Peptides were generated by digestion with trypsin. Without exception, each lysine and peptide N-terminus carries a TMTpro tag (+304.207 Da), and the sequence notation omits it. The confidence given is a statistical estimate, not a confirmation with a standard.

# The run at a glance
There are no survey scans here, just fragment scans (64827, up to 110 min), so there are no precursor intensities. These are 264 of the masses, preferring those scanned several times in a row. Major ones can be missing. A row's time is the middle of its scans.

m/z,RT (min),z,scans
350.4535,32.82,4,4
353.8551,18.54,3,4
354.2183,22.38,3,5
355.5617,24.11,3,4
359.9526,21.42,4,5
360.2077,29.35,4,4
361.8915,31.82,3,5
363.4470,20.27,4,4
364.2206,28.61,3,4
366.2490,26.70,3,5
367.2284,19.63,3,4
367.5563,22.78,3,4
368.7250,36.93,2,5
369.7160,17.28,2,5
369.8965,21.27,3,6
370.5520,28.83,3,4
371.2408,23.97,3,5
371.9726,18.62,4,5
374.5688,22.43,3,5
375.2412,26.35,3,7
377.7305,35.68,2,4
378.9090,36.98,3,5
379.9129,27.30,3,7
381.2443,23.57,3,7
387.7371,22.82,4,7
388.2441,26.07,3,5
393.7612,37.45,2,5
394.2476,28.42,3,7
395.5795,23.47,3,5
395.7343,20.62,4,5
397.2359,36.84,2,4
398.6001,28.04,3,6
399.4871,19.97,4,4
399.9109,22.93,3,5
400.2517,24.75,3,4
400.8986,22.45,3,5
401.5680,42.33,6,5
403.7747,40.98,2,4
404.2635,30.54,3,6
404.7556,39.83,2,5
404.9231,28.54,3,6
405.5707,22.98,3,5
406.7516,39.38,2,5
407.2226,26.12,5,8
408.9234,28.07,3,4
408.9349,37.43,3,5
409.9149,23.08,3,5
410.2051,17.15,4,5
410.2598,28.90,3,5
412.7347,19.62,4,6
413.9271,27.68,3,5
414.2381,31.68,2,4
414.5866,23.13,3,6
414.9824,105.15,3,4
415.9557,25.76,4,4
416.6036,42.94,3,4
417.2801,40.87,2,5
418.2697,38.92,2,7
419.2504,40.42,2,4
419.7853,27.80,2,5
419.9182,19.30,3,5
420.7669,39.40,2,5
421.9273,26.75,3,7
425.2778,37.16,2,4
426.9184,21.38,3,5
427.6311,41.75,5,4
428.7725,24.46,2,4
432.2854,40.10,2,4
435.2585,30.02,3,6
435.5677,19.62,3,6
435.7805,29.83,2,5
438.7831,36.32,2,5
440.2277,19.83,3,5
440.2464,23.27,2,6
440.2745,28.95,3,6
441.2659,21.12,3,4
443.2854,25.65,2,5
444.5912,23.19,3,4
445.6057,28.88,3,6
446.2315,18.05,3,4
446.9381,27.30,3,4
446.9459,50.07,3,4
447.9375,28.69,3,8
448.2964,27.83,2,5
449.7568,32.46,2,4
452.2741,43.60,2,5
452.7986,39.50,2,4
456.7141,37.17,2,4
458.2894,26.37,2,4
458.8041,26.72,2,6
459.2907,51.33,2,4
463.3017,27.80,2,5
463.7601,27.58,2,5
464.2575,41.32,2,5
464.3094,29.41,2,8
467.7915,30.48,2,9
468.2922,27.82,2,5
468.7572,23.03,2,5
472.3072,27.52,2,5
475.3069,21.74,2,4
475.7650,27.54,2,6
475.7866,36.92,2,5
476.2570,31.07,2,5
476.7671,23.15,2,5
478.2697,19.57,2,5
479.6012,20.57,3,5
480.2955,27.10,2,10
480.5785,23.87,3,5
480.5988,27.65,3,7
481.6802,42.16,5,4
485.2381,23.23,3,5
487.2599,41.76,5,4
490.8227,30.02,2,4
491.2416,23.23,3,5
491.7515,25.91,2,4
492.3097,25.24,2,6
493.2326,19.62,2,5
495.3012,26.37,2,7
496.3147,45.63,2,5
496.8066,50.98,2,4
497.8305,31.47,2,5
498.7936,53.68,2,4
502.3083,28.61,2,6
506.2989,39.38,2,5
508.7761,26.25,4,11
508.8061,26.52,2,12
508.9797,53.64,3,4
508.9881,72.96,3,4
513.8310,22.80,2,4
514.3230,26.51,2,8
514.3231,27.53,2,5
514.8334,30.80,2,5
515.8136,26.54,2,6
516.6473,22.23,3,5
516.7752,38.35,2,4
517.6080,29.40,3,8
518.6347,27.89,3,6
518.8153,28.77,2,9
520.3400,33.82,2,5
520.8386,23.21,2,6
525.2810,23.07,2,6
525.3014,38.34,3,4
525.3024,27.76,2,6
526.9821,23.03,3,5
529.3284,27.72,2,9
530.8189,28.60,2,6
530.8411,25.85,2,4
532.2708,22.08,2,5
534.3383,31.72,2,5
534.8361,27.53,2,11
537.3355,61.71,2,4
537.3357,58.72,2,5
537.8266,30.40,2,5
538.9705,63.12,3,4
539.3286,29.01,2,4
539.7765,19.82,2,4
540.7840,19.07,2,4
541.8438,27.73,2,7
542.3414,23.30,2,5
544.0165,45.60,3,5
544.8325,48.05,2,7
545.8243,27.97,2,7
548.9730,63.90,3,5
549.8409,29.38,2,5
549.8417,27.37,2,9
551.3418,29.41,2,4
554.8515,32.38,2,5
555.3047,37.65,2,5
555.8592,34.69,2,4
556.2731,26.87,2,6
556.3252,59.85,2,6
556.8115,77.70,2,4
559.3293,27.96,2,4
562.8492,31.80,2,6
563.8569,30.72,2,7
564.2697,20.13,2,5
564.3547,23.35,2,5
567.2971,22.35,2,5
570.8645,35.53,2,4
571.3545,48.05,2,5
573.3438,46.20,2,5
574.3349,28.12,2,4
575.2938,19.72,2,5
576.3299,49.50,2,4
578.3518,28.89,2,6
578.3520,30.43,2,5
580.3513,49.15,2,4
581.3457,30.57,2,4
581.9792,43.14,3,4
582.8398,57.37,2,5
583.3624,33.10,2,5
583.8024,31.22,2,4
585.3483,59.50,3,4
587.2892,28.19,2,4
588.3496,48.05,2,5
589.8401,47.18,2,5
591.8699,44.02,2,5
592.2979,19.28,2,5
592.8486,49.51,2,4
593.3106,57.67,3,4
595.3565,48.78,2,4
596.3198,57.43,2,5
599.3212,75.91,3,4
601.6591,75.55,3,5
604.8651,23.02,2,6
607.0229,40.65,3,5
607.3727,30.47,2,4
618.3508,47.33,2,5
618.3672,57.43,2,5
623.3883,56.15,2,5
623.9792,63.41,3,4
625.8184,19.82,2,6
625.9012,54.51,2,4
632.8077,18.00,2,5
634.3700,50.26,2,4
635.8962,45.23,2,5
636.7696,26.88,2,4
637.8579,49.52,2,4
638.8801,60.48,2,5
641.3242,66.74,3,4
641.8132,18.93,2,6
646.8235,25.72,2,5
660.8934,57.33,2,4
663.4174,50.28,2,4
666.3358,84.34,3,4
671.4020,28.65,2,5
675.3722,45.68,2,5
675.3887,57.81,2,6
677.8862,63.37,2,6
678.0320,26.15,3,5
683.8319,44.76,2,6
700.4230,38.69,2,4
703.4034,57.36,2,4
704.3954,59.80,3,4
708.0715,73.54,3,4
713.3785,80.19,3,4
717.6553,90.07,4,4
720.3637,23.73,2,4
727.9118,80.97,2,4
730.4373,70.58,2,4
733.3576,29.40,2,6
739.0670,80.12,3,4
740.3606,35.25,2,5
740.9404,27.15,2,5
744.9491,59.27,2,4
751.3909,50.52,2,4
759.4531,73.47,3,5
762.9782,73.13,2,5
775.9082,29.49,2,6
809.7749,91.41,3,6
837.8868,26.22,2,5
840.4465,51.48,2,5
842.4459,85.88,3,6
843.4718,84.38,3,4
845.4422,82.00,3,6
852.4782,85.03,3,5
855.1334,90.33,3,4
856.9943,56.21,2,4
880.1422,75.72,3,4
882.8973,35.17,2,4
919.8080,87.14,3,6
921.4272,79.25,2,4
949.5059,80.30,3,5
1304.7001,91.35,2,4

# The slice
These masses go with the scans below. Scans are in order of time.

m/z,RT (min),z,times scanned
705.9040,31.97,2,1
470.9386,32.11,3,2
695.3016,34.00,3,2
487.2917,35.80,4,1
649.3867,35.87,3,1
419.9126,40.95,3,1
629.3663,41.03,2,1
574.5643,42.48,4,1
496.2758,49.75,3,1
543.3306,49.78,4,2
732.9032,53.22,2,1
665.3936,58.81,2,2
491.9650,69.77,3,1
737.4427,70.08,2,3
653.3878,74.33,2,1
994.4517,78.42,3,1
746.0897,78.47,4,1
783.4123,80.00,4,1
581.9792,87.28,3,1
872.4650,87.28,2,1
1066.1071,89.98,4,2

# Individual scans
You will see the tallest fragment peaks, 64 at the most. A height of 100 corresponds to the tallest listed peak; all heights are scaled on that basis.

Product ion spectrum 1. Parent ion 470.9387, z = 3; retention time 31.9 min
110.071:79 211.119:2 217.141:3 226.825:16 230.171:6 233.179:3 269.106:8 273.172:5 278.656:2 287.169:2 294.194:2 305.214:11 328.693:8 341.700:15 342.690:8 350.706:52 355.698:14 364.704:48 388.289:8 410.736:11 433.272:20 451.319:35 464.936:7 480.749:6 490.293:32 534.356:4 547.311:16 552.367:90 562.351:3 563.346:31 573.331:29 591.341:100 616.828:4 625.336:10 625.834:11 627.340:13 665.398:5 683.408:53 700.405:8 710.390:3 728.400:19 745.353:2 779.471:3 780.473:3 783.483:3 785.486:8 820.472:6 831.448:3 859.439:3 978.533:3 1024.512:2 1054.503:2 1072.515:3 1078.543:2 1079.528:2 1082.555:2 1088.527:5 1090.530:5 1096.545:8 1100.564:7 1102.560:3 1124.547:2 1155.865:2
Peak identities: y1 at 451.32, y2 at 552.37, y3 at 683.41, y4 at 820.47, y4^2 at 410.74, y6 at 978.53, b1 at 433.27, b2 at 490.29, b3 at 591.34, b4 at 728.40, b4^2 at 364.70, b5 at 859.44, b6^2 at 480.75, y2-H2O at 534.36, y3-H2O at 665.40, b3-H2O at 573.33, b4-H2O at 710.39, b4-H2O^2 at 355.70, a3 at 563.35, a4 at 700.41, a5 at 831.45, precursor-H2O^3 at 464.94, HM internal at 269.11, Imm-H at 110.07, cleaved tag at 305.21
Best hit: QGTHMTK (prob. 0.99)

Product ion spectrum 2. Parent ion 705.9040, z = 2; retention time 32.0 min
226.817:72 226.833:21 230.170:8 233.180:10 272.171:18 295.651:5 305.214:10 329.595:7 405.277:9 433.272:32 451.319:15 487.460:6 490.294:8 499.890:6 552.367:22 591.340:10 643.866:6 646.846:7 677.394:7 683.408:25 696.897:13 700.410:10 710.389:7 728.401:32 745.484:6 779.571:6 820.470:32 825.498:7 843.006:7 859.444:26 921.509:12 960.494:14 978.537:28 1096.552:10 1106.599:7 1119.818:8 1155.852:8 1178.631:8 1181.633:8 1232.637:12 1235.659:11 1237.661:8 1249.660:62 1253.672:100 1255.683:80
The same neutral mass as scan 1, at another charge and at about the same time. The peaks in common include scan 1's b3, b4, b5, y1, y2, y3, y4 and y6.
Peak identities: y1 at 451.32, y2 at 552.37, y3 at 683.41, y4 at 820.47, y5 at 921.51, y6 at 978.54, b1 at 433.27, b2 at 490.29, b3 at 591.34, b4 at 728.40, b5 at 859.44, b6 at 960.49, b4-H2O at 710.39, a1 at 405.28, a4 at 700.41, precursor-H2O^2 at 696.90, cleaved tag at 305.21
Best hit: QGTHMTK (prob. 0.99)

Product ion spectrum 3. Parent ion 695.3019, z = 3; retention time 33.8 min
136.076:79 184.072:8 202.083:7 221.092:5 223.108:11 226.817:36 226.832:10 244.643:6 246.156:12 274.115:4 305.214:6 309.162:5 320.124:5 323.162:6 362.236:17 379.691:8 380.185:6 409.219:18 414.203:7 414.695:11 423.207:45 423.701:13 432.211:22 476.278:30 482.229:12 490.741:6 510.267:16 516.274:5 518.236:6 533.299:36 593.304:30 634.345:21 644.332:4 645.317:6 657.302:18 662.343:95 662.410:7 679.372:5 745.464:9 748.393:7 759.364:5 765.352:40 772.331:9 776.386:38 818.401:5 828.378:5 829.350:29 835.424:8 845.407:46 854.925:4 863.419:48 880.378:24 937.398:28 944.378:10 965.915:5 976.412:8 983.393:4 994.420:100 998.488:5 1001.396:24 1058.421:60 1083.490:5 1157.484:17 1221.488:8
Peak identities: y2 at 246.16, y3 at 409.22, y4 at 510.27, y5 at 657.30, y6 at 772.33, y7 at 829.35, y8 at 944.38, y9 at 1001.40, y10 at 1058.42, y11 at 1221.49, b1 at 362.24, b2 at 476.28, b3 at 533.30, b4 at 662.34, b5 at 776.39, b6 at 863.42, y5-CH4SO at 593.30, y7-CH4SO at 765.35, y8-CH4SO at 880.38, y9-CH4SO at 937.40, y9-H2O at 983.39, y10-CH4SO at 994.42, y11-CH4SO at 1157.48, b3-NH3 at 516.27, b4-H2O at 644.33, b4-NH3 at 645.32, b5-NH3 at 759.36, b6-H2O at 845.41, a4 at 634.35, a5 at 748.39, a6 at 835.42, NS-H2O internal at 184.07, NS internal at 202.08, YG internal at 221.09, Imm-Y at 136.08, cleaved tag at 305.21
Best hit: GNGENSYGGN(deam)GDM(ox)TYAR (prob. 0.99)

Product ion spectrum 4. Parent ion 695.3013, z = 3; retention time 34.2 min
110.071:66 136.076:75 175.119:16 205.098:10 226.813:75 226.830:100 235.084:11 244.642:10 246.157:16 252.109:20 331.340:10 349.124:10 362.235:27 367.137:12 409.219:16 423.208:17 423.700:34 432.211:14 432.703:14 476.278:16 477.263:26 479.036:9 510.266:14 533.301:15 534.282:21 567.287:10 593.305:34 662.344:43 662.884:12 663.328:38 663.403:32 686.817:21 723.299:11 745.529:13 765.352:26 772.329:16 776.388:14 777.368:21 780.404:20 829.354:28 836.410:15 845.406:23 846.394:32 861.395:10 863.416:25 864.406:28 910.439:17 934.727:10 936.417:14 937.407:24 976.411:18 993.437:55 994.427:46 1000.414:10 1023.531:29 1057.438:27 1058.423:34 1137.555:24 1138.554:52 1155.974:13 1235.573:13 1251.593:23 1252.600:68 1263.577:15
The same precursor as scan 3 and at about the same time. A modification may sit on another residue here, which would move the fragments between the two sites. The peaks in common include scan 3's b1, y2, y3, y4, y6 and y7.
Peak identities: y1 at 175.12, y2 at 246.16, y3 at 409.22, y4 at 510.27, y6 at 772.33, y7 at 829.35, y9 at 1000.41, y10 at 1057.44, b1 at 362.24, b2 at 477.26, b3 at 534.28, b4 at 663.33, b5 at 777.37, b6 at 864.41, y5-CH4SO at 593.31, y7-CH4SO at 765.35, y9-CH4SO at 936.42, y10-CH4SO at 993.44, b6-H2O at 846.39, a6 at 836.41, Imm-Y at 136.08
Best hit: GN(deam)GENSYGGNGDM(ox)TYAR (prob. 0.50); else GNGENSYGGN(deam)GDM(ox)TYAR (prob. 0.15); else GNGEN(deam)SYGGNGDM(ox)TYAR (prob. 0.10)
Localization is not certain.

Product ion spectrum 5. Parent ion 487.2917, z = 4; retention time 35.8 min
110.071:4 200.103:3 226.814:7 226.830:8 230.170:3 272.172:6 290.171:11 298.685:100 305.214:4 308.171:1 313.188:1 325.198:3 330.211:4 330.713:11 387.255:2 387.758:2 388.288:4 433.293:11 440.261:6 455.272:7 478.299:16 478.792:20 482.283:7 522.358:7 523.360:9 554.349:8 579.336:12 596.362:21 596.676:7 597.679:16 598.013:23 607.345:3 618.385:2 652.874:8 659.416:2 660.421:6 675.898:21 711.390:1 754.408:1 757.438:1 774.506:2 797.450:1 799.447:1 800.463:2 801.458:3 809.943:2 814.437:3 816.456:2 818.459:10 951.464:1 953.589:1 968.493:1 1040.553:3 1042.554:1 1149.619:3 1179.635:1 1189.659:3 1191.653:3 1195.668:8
Peak identities: y2 at 272.17, y5 at 596.36, y5^2 at 298.69, y6 at 711.39, y8 at 968.49, y10^2 at 757.44, b2^2 at 433.29, b4^2 at 554.35, b5^2 at 618.39, b6^2 at 675.90, y4-NH3 at 482.28, y5-NH3 at 579.34, y5-NH3^2 at 290.17, y8-NH3 at 951.46, PAR internal at 325.20, cleaved tag at 305.21
Best hit: QKLEQDPARPR (prob. 0.99)

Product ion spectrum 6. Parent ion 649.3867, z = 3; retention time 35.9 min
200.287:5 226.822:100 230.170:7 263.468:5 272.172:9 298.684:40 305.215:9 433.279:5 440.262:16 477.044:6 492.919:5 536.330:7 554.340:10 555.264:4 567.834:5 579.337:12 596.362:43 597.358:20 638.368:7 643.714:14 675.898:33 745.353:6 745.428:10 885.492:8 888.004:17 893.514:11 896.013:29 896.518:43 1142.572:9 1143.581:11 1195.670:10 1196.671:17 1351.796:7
The same neutral mass as scan 5, at another charge and at about the same time. The peaks in common include that scan's b6^2, y2, y5 and y5^2.
Peak identities: y2 at 272.17, y5 at 596.36, y5^2 at 298.68, b1 at 433.28, b6^2 at 675.90, y5-NH3 at 579.34, precursor-NH3^3 at 643.71, cleaved tag at 305.22
Best hit: QKLEQDPARPR (prob. 0.90)

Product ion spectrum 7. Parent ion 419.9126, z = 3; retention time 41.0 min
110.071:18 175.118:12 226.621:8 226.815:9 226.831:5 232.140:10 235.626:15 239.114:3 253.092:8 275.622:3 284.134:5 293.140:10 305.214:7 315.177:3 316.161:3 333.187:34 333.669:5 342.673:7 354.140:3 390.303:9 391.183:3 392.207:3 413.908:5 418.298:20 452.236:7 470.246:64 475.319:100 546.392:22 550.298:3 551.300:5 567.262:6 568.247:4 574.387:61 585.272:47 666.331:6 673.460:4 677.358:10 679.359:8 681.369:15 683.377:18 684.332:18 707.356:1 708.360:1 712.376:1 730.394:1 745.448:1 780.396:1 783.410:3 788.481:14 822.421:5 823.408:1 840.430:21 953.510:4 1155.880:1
Peak identities: y1 at 175.12, y2 at 232.14, y3 at 333.19, y4 at 470.25, y4^2 at 235.63, y5 at 585.27, y5^2 at 293.14, y6^2 at 342.67, y7 at 783.41, y7^2 at 392.21, y8 at 840.43, b1 at 418.30, b2 at 475.32, b3 at 574.39, b4 at 673.46, b5 at 788.48, y3-H2O at 315.18, y3-NH3 at 316.16, y4-H2O at 452.24, y4-H2O^2 at 226.62, y5-H2O at 567.26, y5-NH3 at 568.25, y5-H2O^2 at 284.13, y6-H2O at 666.33, y6-H2O^2 at 333.67, y8-H2O at 822.42, y8-NH3 at 823.41, a1 at 390.30, a3 at 546.39, precursor-H2O^3 at 413.91, HT internal at 239.11, DH internal at 253.09, DHT internal at 354.14, Imm-H at 110.07, cleaved tag at 305.21
Best hit: IGVVDHTGR (prob. 0.99)

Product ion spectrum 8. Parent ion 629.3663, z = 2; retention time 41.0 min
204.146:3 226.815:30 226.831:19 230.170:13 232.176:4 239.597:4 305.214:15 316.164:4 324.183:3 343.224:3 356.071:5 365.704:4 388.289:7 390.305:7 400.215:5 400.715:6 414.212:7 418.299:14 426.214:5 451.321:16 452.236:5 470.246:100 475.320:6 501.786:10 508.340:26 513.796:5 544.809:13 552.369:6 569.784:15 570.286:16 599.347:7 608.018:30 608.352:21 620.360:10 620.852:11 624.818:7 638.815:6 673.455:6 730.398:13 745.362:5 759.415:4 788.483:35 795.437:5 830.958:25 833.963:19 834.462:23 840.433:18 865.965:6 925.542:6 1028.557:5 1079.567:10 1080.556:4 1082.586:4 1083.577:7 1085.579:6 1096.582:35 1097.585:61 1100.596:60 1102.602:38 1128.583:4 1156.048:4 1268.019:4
Same neutral mass as scan 7, at another charge and at about the same time. The peaks in common include scan 7's b1, b2, b4, b5, y4 and y8.
Peak identities: y4 at 470.25, y8 at 840.43, b1 at 418.30, b2 at 475.32, b4 at 673.46, b5 at 788.48, b6 at 925.54, b7^2 at 513.80, y3-NH3 at 316.16, y4-H2O at 452.24, a1 at 390.31, precursor-H2O^2 at 620.36, precursor-NH3^2 at 620.85, cleaved tag at 305.21
Best hit: IGVVDHTGR (prob. 0.98)

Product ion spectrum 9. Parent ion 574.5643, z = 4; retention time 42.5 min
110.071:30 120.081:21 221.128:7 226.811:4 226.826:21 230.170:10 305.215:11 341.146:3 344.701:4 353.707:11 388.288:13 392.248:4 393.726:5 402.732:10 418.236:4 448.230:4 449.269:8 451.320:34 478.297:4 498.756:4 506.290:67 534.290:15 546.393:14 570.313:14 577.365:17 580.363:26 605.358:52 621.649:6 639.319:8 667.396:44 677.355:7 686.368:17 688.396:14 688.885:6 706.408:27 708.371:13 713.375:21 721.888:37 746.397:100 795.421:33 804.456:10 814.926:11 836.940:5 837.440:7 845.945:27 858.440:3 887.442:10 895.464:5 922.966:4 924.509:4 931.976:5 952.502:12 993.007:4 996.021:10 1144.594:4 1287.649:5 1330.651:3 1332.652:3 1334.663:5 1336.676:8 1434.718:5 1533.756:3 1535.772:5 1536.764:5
Peak identities: y1 at 451.32, y2 at 580.36, y3 at 667.40, y4 at 804.46, y4^2 at 402.73, y7 at 1144.59, y9^2 at 686.37, y10^2 at 721.89, y11^2 at 795.42, y12^2 at 845.95, y15^2 at 952.50, b1 at 392.25, b2 at 449.27, b3 at 506.29, b4 at 605.36, b5 at 706.41, b7 at 924.51, b11^2 at 688.89, b12^2 at 746.40, b13^2 at 814.93, b14^2 at 858.44, b15^2 at 922.97, y4-H2O^2 at 393.73, y10-NH3^2 at 713.38, y12-H2O^2 at 836.94, y12-NH3^2 at 837.44, b5-H2O at 688.40, a3 at 478.30, a4 at 577.37, precursor-NH3^4 at 570.31, PQD internal at 341.15, Imm-H at 110.07, Imm-F at 120.08, cleaved tag at 305.22
Best hit: SGGVTFAARPQDHSQ(deam)K (prob. 0.99)

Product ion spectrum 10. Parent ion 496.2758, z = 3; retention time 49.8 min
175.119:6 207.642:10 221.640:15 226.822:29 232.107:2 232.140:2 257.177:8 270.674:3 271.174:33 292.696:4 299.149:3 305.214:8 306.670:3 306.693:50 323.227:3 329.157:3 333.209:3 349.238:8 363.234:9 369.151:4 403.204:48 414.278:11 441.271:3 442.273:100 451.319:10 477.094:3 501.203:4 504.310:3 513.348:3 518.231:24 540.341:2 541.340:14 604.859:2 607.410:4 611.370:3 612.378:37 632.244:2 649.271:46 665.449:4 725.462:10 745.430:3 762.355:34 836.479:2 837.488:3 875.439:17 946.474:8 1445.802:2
Peak identities: y1 at 175.12, y2 at 232.14, y4 at 403.20, y5 at 518.23, y6 at 649.27, y7 at 762.36, y8 at 875.44, y9 at 946.47, b1 at 442.27, b1^2 at 221.64, b2 at 541.34, b2^2 at 271.17, b3 at 612.38, b3^2 at 306.69, b4 at 725.46, b4^2 at 363.23, y3-NH3 at 329.16, y5-NH3 at 501.20, y6-NH3 at 632.24, a1 at 414.28, a2 at 513.35, cleaved tag at 305.21
Best hit: HVAIIMDGNGR (prob. 0.99)

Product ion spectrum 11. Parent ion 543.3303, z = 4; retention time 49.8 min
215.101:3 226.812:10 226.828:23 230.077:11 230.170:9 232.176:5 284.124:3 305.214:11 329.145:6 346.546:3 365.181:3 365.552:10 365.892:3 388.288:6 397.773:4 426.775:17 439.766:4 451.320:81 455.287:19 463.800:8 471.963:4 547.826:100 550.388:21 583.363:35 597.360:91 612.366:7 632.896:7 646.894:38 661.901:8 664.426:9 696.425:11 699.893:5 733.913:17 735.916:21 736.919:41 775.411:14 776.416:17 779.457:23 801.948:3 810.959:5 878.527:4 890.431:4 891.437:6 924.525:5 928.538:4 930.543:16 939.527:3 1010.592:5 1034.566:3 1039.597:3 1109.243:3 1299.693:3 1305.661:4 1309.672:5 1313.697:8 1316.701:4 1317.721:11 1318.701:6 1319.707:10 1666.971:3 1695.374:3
Peak identities: y1 at 451.32, y2 at 550.39, y3 at 664.43, y4 at 779.46, y5 at 878.53, y5^2 at 439.77, b2^2 at 397.77, b3^2 at 455.29, b5^2 at 547.83, b6^2 at 597.36, b7^2 at 646.89, b8^2 at 696.43, b10^2 at 810.96, VN(deam) internal at 215.10, N(deam)N internal at 230.08, VN(deam)N internal at 329.15, cleaved tag at 305.21
Best hit: GKDQGVVVN(deam)NVK (prob. 0.95)

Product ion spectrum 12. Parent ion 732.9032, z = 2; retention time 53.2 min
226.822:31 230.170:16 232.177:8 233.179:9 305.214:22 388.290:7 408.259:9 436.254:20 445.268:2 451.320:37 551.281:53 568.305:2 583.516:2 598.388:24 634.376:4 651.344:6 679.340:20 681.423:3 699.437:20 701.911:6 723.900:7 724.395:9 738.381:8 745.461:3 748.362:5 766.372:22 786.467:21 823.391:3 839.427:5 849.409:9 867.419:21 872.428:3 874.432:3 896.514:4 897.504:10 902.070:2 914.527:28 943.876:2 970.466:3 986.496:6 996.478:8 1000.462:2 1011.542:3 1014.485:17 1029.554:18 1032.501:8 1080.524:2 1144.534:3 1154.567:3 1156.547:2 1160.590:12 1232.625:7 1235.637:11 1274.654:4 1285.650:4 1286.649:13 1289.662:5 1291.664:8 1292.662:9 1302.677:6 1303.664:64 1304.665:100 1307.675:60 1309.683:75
Peak identities: y1 at 451.32, y2 at 598.39, y3 at 699.44, y4 at 786.47, y5 at 914.53, y6 at 1029.55, b1 at 436.25, b2 at 551.28, b3 at 679.34, b4 at 766.37, b5 at 867.42, b6 at 1014.49, y3-H2O at 681.42, y5-H2O at 896.51, y5-NH3 at 897.50, y6-H2O at 1011.54, b4-H2O at 748.36, b5-H2O at 849.41, b6-H2O at 996.48, a1 at 408.26, a3 at 651.34, a4 at 738.38, a5 at 839.43, a6 at 986.50, precursor-H2O^2 at 723.90, precursor-NH3^2 at 724.40, cleaved tag at 305.21
Best hit: MDQSTFK (prob. 0.99)

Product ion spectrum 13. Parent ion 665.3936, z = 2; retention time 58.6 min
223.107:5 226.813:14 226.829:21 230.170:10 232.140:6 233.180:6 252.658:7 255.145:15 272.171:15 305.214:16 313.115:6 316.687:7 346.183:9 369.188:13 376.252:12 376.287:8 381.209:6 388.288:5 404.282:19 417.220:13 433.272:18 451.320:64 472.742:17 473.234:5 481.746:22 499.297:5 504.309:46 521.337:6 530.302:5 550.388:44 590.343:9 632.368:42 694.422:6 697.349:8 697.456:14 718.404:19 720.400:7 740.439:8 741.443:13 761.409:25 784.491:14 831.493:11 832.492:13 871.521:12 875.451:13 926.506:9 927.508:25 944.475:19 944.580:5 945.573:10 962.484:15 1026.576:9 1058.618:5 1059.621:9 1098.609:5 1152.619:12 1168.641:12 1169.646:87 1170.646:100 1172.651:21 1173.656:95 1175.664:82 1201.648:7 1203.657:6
Peak identities: y2 at 272.17, y4 at 499.30, y6 at 740.44, y8 at 926.51, b1 at 404.28, b3 at 590.34, b4 at 718.40, b5 at 831.49, b6 at 944.58, b7 at 1058.62, y2-NH3 at 255.15, y3-NH3 at 369.19, a1 at 376.29, cleaved tag at 305.21
Best hit: VGEQLLNPR (prob. 0.90)
Probable second peptide in the scan: AGAQENSYSSFVK, 3+, precursor 666.03. Ions: b2 at 433.27, y1 at 451.32, b3 at 504.31, y2 at 550.39, b4 at 632.37, y3 at 697.46, b5 at 761.41, y4 at 784.49, y5 at 871.52, b6 at 875.45, b7 at 962.48

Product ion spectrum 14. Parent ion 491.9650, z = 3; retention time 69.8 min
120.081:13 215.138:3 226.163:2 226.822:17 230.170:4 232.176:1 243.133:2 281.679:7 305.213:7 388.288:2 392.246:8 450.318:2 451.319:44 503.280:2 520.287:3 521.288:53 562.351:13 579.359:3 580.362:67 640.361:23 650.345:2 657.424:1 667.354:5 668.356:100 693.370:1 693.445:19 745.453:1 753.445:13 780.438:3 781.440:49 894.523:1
Peak identities: y1 at 451.32, y1^2 at 226.16, y2 at 580.36, y3 at 693.45, b1 at 392.25, b2 at 521.29, b3 at 668.36, b4 at 781.44, b5 at 894.52, y2-H2O at 562.35, y2-H2O^2 at 281.68, b2-H2O at 503.28, b3-H2O at 650.35, a3 at 640.36, a4 at 753.45, IE-CO internal at 215.14, IE internal at 243.13, Imm-F at 120.08, cleaved tag at 305.21
Best hit: SEFLIEK (prob. 0.98)

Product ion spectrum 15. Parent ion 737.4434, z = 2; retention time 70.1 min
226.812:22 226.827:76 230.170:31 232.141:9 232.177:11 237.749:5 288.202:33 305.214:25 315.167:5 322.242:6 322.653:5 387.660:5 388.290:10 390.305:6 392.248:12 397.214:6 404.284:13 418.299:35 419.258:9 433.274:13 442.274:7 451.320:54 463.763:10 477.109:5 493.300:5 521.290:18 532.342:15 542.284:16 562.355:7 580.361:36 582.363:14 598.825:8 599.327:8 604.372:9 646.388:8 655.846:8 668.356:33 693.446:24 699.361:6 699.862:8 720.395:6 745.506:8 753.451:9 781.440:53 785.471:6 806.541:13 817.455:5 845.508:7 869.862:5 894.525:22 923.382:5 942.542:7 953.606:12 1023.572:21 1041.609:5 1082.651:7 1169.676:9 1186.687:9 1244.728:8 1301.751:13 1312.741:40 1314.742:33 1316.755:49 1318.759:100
Same neutral mass as scan 14, at another charge and at about the same time. The peaks in common include that scan's b1, b2, b3, b4, b5, y1, y2 and y3.
Peak identities: y1 at 451.32, y2 at 580.36, y3 at 693.45, y4 at 806.54, y5 at 953.61, y6 at 1082.65, b1 at 392.25, b2 at 521.29, b3 at 668.36, b4 at 781.44, b5 at 894.53, b6 at 1023.57, y2-H2O at 562.36, a2 at 493.30, a4 at 753.45, cleaved tag at 305.21
Best hit: SEFLIEK (prob. 0.99)

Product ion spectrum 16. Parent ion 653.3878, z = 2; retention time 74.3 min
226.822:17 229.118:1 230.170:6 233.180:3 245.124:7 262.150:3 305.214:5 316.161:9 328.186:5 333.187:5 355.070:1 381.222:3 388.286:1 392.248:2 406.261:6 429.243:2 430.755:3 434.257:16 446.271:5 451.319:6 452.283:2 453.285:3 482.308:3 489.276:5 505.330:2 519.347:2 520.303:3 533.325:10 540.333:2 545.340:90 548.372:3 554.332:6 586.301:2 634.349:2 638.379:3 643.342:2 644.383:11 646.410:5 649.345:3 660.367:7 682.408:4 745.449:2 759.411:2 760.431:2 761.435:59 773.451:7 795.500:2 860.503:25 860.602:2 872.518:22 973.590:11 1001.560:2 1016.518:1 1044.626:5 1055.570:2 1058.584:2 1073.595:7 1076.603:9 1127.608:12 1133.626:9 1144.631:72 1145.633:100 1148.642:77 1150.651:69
Peak identities: y2 at 262.15, y3 at 333.19, y4 at 446.27, y5 at 545.34, y6 at 660.37, y7 at 773.45, y8 at 872.52, b1 at 434.26, b2 at 533.33, b3 at 646.41, b4 at 761.44, b5 at 860.50, b6 at 973.59, b7 at 1044.63, y2-NH3 at 245.12, y3-NH3 at 316.16, y4-NH3 at 429.24, y6-NH3 at 643.34, a1 at 406.26, a2 at 505.33, precursor-H2O^2 at 644.38, VLD internal at 328.19, cleaved tag at 305.21
Best hit: EVLDVLASR (prob. 0.99)

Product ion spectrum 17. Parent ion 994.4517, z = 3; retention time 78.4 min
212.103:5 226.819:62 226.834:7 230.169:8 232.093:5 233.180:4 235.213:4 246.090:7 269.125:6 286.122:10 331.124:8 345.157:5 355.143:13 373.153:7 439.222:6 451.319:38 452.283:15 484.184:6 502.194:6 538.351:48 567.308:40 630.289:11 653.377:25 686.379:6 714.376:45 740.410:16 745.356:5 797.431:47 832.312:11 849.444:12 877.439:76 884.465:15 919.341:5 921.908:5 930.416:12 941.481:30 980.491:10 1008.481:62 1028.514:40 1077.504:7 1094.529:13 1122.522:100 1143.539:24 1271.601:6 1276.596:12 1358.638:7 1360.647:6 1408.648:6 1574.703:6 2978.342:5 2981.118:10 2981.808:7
Peak identities: y1 at 451.32, y2 at 538.35, y3 at 653.38, y4 at 740.41, y5 at 797.43, y6 at 884.47, y7 at 941.48, y8 at 1028.51, y9 at 1143.54, y10 at 1271.60, y11 at 1358.64, y13 at 1574.70, y16^2 at 930.42, b1 at 452.28, b2 at 567.31, b3 at 714.38, b4 at 877.44, b5 at 1008.48, b6 at 1122.52, b8 at 1276.60, y16-NH3^2 at 921.91, a3 at 686.38, a4 at 849.44, a5 at 980.49, a6 at 1094.53, NP internal at 212.10, SGS internal at 232.09, MN internal at 246.09, NPG internal at 269.13, PGM internal at 286.12, SQD internal at 331.12, PGMS internal at 373.15, PGMSE internal at 502.19
Best hit: FDFYMNPGMSESQDSGSGSDSK (prob. 0.99)

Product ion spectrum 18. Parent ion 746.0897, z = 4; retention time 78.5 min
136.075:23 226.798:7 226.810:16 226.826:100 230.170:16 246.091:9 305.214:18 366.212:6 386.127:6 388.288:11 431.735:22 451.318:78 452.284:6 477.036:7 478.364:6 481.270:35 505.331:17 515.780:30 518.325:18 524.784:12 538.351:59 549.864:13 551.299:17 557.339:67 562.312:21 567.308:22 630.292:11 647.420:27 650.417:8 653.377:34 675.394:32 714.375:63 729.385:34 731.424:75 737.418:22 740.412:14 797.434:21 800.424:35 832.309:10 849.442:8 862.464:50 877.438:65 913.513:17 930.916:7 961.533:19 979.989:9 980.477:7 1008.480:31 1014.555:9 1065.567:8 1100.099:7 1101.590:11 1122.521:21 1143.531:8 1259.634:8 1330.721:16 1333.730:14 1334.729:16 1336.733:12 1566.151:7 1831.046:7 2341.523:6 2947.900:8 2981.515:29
Same neutral mass as scan 17, in a different charge state and at about the same time. Recurring here: scan 17's b4, b5, b6, y1, y2, y3, y4 and y5.
Peak identities: y1 at 451.32, y2 at 538.35, y3 at 653.38, y4 at 740.41, y5 at 797.43, b1 at 452.28, b2 at 567.31, b3 at 714.38, b4 at 877.44, b5 at 1008.48, b6 at 1122.52, a4 at 849.44, Imm-Y at 136.08, cleaved tag at 305.21
Best hit: FDFYMNPGMSESQDSGSGSDSK (prob. 0.99)

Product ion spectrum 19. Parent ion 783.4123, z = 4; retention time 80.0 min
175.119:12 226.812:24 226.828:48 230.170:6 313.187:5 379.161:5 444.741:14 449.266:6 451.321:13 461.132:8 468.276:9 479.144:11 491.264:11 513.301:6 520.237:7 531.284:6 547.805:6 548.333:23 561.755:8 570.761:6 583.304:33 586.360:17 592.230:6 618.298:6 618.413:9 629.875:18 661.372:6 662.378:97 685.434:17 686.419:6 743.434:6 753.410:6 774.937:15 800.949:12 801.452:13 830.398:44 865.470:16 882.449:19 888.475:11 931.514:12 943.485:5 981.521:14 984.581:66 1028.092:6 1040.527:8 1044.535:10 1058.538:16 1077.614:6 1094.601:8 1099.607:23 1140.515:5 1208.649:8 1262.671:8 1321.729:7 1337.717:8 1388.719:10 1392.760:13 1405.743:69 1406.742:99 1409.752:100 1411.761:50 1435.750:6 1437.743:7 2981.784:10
Peak identities: y1 at 175.12, y4 at 531.28, y7 at 830.40, y8 at 943.49, y9 at 1044.54, b7^2 at 586.36, b8^2 at 629.88, b9^2 at 686.42, b10^2 at 743.43, b11^2 at 800.95, b12^2 at 865.47, b3-H2O at 685.43, b11^2 isotope at 801.45
Best hit: RLENLLQSINDEQTQTLPSDELNR (prob. 0.90)
Probable second peptide in the scan: YDGIEVLNLAR, 2+, precursor 783.94. Ions: b2 at 583.30, b4 at 753.41, b5 at 882.45, b6 at 981.52, y9 at 984.58, b7 at 1094.60, y10 at 1099.61, b8 at 1208.65, b9 at 1321.73, b10 at 1392.76

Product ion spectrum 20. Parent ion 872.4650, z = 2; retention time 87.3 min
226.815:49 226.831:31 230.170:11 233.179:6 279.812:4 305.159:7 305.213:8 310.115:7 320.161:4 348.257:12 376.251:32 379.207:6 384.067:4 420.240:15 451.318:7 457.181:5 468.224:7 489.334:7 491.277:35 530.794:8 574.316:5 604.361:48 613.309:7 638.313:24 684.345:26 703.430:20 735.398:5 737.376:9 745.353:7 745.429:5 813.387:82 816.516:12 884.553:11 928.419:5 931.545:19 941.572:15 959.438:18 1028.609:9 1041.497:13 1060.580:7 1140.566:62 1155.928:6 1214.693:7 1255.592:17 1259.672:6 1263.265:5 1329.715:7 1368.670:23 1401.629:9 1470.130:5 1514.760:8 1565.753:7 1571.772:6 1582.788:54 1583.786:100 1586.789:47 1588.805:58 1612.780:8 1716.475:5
Peak identities: y5 at 613.31, y6 at 684.35, y7 at 813.39, y8 at 928.42, y9 at 1041.50, y10 at 1140.57, y11 at 1255.59, y12 at 1368.67, b1 at 376.25, b2 at 489.33, b3 at 604.36, b4 at 703.43, b5 at 816.52, b6 at 931.55, b7 at 1060.58, b10 at 1259.67, y2-NH3 at 305.16, y3-NH3 at 468.22, a1 at 348.26, cleaved tag at 305.21
Best hit: AIDVLDEAGAYFR (prob. 0.99)

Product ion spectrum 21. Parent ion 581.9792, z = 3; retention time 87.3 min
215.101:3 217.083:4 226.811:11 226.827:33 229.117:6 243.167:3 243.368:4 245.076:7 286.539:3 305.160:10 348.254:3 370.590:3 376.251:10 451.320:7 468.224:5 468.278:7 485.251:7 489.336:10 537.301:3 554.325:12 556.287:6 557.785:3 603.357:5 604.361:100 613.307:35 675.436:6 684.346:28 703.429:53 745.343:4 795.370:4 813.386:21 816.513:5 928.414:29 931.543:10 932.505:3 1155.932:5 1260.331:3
The same neutral mass as scan 20, at another charge and at about the same time. Recurring here: that scan's b3, b4, b5, b6, y5, y6, y7 and y8.
Peak identities: y3 at 485.25, y4 at 556.29, y5 at 613.31, y6 at 684.35, y7 at 813.39, y8 at 928.41, b1 at 376.25, b2 at 489.34, b3 at 604.36, b4 at 703.43, b5 at 816.51, b6 at 931.54, y2-NH3 at 305.16, y3-NH3 at 468.22, y7-H2O at 795.37, a1 at 348.25, a4 at 675.44, DV internal at 215.10, DE-CO internal at 217.08, ID internal at 229.12, DE internal at 245.08
Best hit: AIDVLDEAGAYFR (prob. 0.99)

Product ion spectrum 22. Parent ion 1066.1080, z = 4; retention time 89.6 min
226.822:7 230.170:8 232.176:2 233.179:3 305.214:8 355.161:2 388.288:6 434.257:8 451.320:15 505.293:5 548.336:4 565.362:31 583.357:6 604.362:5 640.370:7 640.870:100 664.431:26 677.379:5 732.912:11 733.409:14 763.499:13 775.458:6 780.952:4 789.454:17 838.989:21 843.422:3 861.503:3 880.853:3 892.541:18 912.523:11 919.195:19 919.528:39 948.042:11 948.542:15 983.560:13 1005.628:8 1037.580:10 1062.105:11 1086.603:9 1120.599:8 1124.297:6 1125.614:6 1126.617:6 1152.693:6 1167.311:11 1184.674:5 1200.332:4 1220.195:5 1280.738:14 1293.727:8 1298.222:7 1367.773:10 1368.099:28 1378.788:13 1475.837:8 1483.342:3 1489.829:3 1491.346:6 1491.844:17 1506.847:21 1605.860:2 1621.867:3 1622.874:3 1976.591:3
Peak identities: y1 at 451.32, y2 at 565.36, y3 at 664.43, y4 at 763.50, y5 at 892.54, y6 at 1005.63, y7 at 1152.69, y10 at 1506.85, y11 at 1621.87, b1 at 434.26, b2 at 505.29, b3 at 604.36, b4 at 733.41, b5^2 at 583.36, b6 at 1280.74, b6^2 at 640.87, b8^2 at 732.91, b9^2 at 789.45, b10^2 at 838.99, b11^2 at 912.52, b12^2 at 948.04, b13^2 at 983.56, b16^3 at 880.85, b17^3 at 919.20, b19^2 at 1491.35, y2-NH3 at 548.34, y10-NH3 at 1489.83, PEQ internal at 355.16, EKD internal at 677.38, cleaved tag at 305.21, b17^3 isotope at 919.53, b12^2 isotope at 948.54, b19^2 isotope at 1491.84, y11 isotope at 1622.87
Best hit: EAVEKDPSIVFAAIEKDPEQFIEVVNK (prob. 0.99)

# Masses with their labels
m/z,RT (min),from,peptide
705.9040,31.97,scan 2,QGTHMTK
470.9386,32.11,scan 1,QGTHMTK
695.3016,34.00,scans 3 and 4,GNGENSYGGN(deam)GDM(ox)TYAR
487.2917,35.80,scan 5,QKLEQDPARPR
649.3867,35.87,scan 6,QKLEQDPARPR
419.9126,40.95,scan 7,IGVVDHTGR
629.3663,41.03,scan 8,IGVVDHTGR
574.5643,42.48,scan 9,SGGVTFAARPQDHSQ(deam)K
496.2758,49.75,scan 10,HVAIIMDGNGR
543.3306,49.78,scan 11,GKDQGVVVN(deam)NVK
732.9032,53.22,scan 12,MDQSTFK
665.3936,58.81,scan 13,VGEQLLNPR
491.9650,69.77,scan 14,SEFLIEK
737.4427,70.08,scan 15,SEFLIEK
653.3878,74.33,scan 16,EVLDVLASR
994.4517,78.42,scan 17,FDFYMNPGMSESQDSGSGSDSK
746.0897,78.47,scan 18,FDFYMNPGMSESQDSGSGSDSK
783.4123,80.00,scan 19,RLENLLQSINDEQTQTLPSDELNR
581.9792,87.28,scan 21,AIDVLDEAGAYFR
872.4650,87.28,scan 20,AIDVLDEAGAYFR
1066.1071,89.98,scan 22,EAVEKDPSIVFAAIEKDPEQFIEVVNK